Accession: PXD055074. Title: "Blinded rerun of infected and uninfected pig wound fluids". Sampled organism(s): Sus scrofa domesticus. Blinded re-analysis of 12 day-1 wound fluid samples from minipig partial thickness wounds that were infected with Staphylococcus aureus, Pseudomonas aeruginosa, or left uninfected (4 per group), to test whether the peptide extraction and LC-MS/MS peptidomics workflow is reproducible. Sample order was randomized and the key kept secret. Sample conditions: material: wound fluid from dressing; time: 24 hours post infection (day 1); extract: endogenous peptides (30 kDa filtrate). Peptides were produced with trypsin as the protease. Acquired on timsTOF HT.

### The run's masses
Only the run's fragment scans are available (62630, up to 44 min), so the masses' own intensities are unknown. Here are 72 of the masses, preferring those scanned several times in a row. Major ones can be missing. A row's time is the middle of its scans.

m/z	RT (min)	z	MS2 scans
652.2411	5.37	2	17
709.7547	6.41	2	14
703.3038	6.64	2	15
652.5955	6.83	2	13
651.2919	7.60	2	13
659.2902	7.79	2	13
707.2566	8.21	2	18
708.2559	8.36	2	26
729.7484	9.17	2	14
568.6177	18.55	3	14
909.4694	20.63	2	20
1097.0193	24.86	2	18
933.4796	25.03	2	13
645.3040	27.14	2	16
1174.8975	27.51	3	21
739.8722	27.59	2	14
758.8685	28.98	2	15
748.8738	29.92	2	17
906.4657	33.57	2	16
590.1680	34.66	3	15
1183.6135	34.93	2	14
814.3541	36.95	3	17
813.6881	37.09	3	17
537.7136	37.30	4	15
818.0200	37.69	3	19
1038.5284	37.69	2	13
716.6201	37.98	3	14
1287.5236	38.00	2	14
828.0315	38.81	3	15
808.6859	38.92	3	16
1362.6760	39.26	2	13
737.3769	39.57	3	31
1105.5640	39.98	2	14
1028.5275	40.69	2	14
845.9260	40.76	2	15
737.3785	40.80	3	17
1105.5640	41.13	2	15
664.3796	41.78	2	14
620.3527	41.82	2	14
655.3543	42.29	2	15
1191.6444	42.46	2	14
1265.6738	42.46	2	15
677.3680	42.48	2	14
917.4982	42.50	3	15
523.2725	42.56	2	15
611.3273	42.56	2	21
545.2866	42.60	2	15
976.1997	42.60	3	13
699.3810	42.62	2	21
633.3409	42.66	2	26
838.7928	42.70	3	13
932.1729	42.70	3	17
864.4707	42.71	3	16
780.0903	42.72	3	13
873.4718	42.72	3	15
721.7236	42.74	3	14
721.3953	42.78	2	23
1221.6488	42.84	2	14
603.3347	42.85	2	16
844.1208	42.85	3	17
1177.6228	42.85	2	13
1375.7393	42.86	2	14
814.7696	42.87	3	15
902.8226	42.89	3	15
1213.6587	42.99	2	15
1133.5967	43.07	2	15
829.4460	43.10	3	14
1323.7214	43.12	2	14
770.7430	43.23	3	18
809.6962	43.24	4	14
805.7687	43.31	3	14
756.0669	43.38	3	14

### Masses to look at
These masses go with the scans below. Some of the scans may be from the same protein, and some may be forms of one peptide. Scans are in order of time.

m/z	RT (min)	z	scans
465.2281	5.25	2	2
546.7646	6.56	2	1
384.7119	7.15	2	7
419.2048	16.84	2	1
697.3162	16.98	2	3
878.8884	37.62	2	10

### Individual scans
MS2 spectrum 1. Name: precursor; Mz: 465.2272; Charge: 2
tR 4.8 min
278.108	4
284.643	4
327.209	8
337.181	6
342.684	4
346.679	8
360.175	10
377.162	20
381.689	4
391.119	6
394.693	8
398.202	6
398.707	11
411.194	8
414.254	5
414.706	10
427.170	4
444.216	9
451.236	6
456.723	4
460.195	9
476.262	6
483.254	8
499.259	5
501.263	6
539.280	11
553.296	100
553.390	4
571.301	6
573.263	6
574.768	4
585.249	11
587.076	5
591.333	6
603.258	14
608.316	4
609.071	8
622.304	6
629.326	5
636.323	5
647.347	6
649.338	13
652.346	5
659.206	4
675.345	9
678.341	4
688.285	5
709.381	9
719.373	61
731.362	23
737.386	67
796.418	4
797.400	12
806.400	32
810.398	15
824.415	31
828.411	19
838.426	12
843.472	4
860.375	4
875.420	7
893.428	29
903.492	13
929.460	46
Fragment annotation: 377.162 y_4 | 603.258 y_6 | 731.362 y_7 | 828.411 y_8 | 414.706 y_8²⁺ | 327.209 b_3 | 553.296 b_5 | 737.386 b_7 | 824.415 b_8 | 585.249 y_6-H2O | 810.398 y_8-H2O | 719.373 b_7-H2O | 806.400 b_8-H2O | 796.418 a_8 | 456.723 precursor-NH3²⁺ | 929.460 precursor
Putative peptide: TPKPEPSSS - almost certain, 99%
From: Apolipoprotein C-III (APOC3, P27917)

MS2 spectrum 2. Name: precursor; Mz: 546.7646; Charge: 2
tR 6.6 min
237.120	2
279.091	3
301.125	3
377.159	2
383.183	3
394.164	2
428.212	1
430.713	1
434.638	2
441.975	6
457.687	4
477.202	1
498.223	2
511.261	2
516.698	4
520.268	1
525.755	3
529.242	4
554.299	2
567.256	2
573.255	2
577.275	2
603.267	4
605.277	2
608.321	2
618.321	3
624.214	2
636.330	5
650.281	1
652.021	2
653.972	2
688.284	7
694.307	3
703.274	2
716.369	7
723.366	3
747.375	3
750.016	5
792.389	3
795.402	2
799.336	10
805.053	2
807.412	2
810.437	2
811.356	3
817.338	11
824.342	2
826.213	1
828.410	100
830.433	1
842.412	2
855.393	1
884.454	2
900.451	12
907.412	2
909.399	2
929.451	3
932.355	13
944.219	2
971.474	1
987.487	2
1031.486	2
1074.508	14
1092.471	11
Against scan 1, this peptide measures about 163.07 Da heavier. Shared peaks include that scan's y_6 and y_8. Shifted by that mass: that scan's b_5 to 716.369 (b_6 here), b_7 to 900.451 (b_8 here), b_8 to 987.487 (b_9 here).
Fragment annotation: 603.267 y_6 | 828.410 y_8 | 929.451 y_9 | 716.369 b_6 | 900.451 b_8 | 987.487 b_9 | 795.402 b_7-H2O | 237.120 a_2 | 498.223 internal PEPSS
Putative peptide: YTPKPEPSSS - almost certain, 99%
From: Apolipoprotein C-III (APOC3, P27917)

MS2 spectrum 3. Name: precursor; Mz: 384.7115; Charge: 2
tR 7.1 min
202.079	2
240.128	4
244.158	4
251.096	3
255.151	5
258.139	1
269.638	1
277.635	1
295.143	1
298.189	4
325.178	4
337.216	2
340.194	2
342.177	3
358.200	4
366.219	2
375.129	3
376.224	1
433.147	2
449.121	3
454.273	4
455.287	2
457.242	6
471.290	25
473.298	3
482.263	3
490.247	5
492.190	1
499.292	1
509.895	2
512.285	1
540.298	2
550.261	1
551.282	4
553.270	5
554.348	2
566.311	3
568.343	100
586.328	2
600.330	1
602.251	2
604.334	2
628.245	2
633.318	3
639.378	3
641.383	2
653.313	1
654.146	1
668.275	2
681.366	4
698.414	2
Fragment annotation: 471.290 y_4 | 568.343 y_5 | 639.378 y_6 | 454.273 y_4-NH3
Putative peptide: EAPLNPK - more likely than not, 65%; alternatively something else - less likely, 35%
From: Actin, alpha skeletal muscle (ACTA1, P68137) (or a close relative), if the peptide is right

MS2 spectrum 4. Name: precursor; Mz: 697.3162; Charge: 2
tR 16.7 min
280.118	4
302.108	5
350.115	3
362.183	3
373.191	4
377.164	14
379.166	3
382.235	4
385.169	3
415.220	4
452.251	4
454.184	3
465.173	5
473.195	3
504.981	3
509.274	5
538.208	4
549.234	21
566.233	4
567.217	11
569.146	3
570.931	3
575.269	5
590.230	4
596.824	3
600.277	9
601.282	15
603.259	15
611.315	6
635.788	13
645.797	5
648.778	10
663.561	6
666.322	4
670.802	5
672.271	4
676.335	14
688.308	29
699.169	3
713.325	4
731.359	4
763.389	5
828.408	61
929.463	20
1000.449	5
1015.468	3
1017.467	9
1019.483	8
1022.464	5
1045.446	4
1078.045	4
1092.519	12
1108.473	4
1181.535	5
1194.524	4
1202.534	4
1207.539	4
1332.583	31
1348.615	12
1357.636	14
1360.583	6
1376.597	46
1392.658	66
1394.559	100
Compared with scan 2, the neutral mass is about 301.10 Da heavier. Recurring here: that scan's y_6, y_8 and y_9. Moved by the same mass: that scan's b_6 to 1017.467 (b_8 here).
Fragment annotation: 280.118 y_3 | 377.164 y_4 | 603.259 y_6 | 731.359 y_7 | 828.408 y_8 | 929.463 y_9 | 1092.519 y_10 | 1207.539 y_11 | 302.108 b_2 | 465.173 b_3 | 566.233 b_4 | 1017.467 b_8 | 601.282 b_10²⁺ | 1000.449 b_8-NH3 | 635.788 b_11-H2O²⁺ | 688.308 precursor-H2O²⁺ | 452.251 internal PKPE
Putative peptide: WDYTPKPEPSSS - almost certain, 99%
From: Apolipoprotein C-III (APOC3, P27917)

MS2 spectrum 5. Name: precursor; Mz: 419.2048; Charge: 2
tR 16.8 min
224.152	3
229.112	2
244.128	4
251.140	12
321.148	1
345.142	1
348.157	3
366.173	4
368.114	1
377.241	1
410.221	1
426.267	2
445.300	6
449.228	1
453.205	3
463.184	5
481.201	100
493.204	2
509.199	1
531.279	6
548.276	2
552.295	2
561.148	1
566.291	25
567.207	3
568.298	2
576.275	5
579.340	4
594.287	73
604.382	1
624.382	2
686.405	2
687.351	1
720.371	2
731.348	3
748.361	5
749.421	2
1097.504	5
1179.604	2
Fragment annotation: no assignments
Putative peptide: no peptide assigned

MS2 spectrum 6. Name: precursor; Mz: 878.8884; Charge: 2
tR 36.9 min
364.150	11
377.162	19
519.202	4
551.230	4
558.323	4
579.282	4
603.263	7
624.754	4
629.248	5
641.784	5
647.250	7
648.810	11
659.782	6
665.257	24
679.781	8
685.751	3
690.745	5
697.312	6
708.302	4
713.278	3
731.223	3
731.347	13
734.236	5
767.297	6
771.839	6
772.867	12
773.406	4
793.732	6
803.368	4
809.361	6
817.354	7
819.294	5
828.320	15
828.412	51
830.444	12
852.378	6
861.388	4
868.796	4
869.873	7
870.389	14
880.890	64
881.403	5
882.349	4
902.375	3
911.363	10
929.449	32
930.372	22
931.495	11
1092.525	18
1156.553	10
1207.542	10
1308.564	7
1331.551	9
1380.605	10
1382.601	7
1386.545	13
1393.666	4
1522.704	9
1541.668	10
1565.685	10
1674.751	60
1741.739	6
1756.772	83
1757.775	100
Compared with scan 4, the neutral mass is about 363.14 Da heavier. The peaks in common include that scan's y_4, y_6, y_7, y_8, y_9, y_10 and y_11. Moved by the same mass: that scan's b_2 to 665.257 (b_5 here), b_3 to 828.320 (b_6 here), b_8 to 1380.605 (b_11 here).
Fragment annotation: 377.162 y_4 | 603.263 y_6 | 731.347 y_7 | 828.412 y_8 | 929.449 y_9 | 1092.525 y_10 | 1207.542 y_11 | 697.312 y_12²⁺ | 364.150 b_3 | 665.257 b_5 | 828.320 b_6 | 1380.605 b_11 | 1522.704 y_13-H2O | 647.250 b_5-H2O | 911.363 b_7-H2O | 817.354 b_14-H2O²⁺ | 869.873 precursor-H2O²⁺ | 870.389 precursor-NH3²⁺ | 1756.772 precursor | 1757.775 precursor isotope
Putative peptide: TDFWDYTPKPEPSSS - almost certain, 99%
From: Apolipoprotein C-III (APOC3, P27917)

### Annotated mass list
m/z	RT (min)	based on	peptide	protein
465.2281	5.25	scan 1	TPKPEPSSS	APOC3
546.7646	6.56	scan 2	YTPKPEPSSS	APOC3
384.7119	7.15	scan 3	EAPLNPK (uncertain)	ACTA1 (or a close relative), if the peptide is right
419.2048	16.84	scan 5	unknown	-
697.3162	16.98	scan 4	WDYTPKPEPSSS	APOC3
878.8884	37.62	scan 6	TDFWDYTPKPEPSSS	APOC3

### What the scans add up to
- Scans 1, 2, 4 and 6: 4 peptides of Apolipoprotein C-III (APOC3, P27917). These scans cover residues 82-96 of its 96 residues.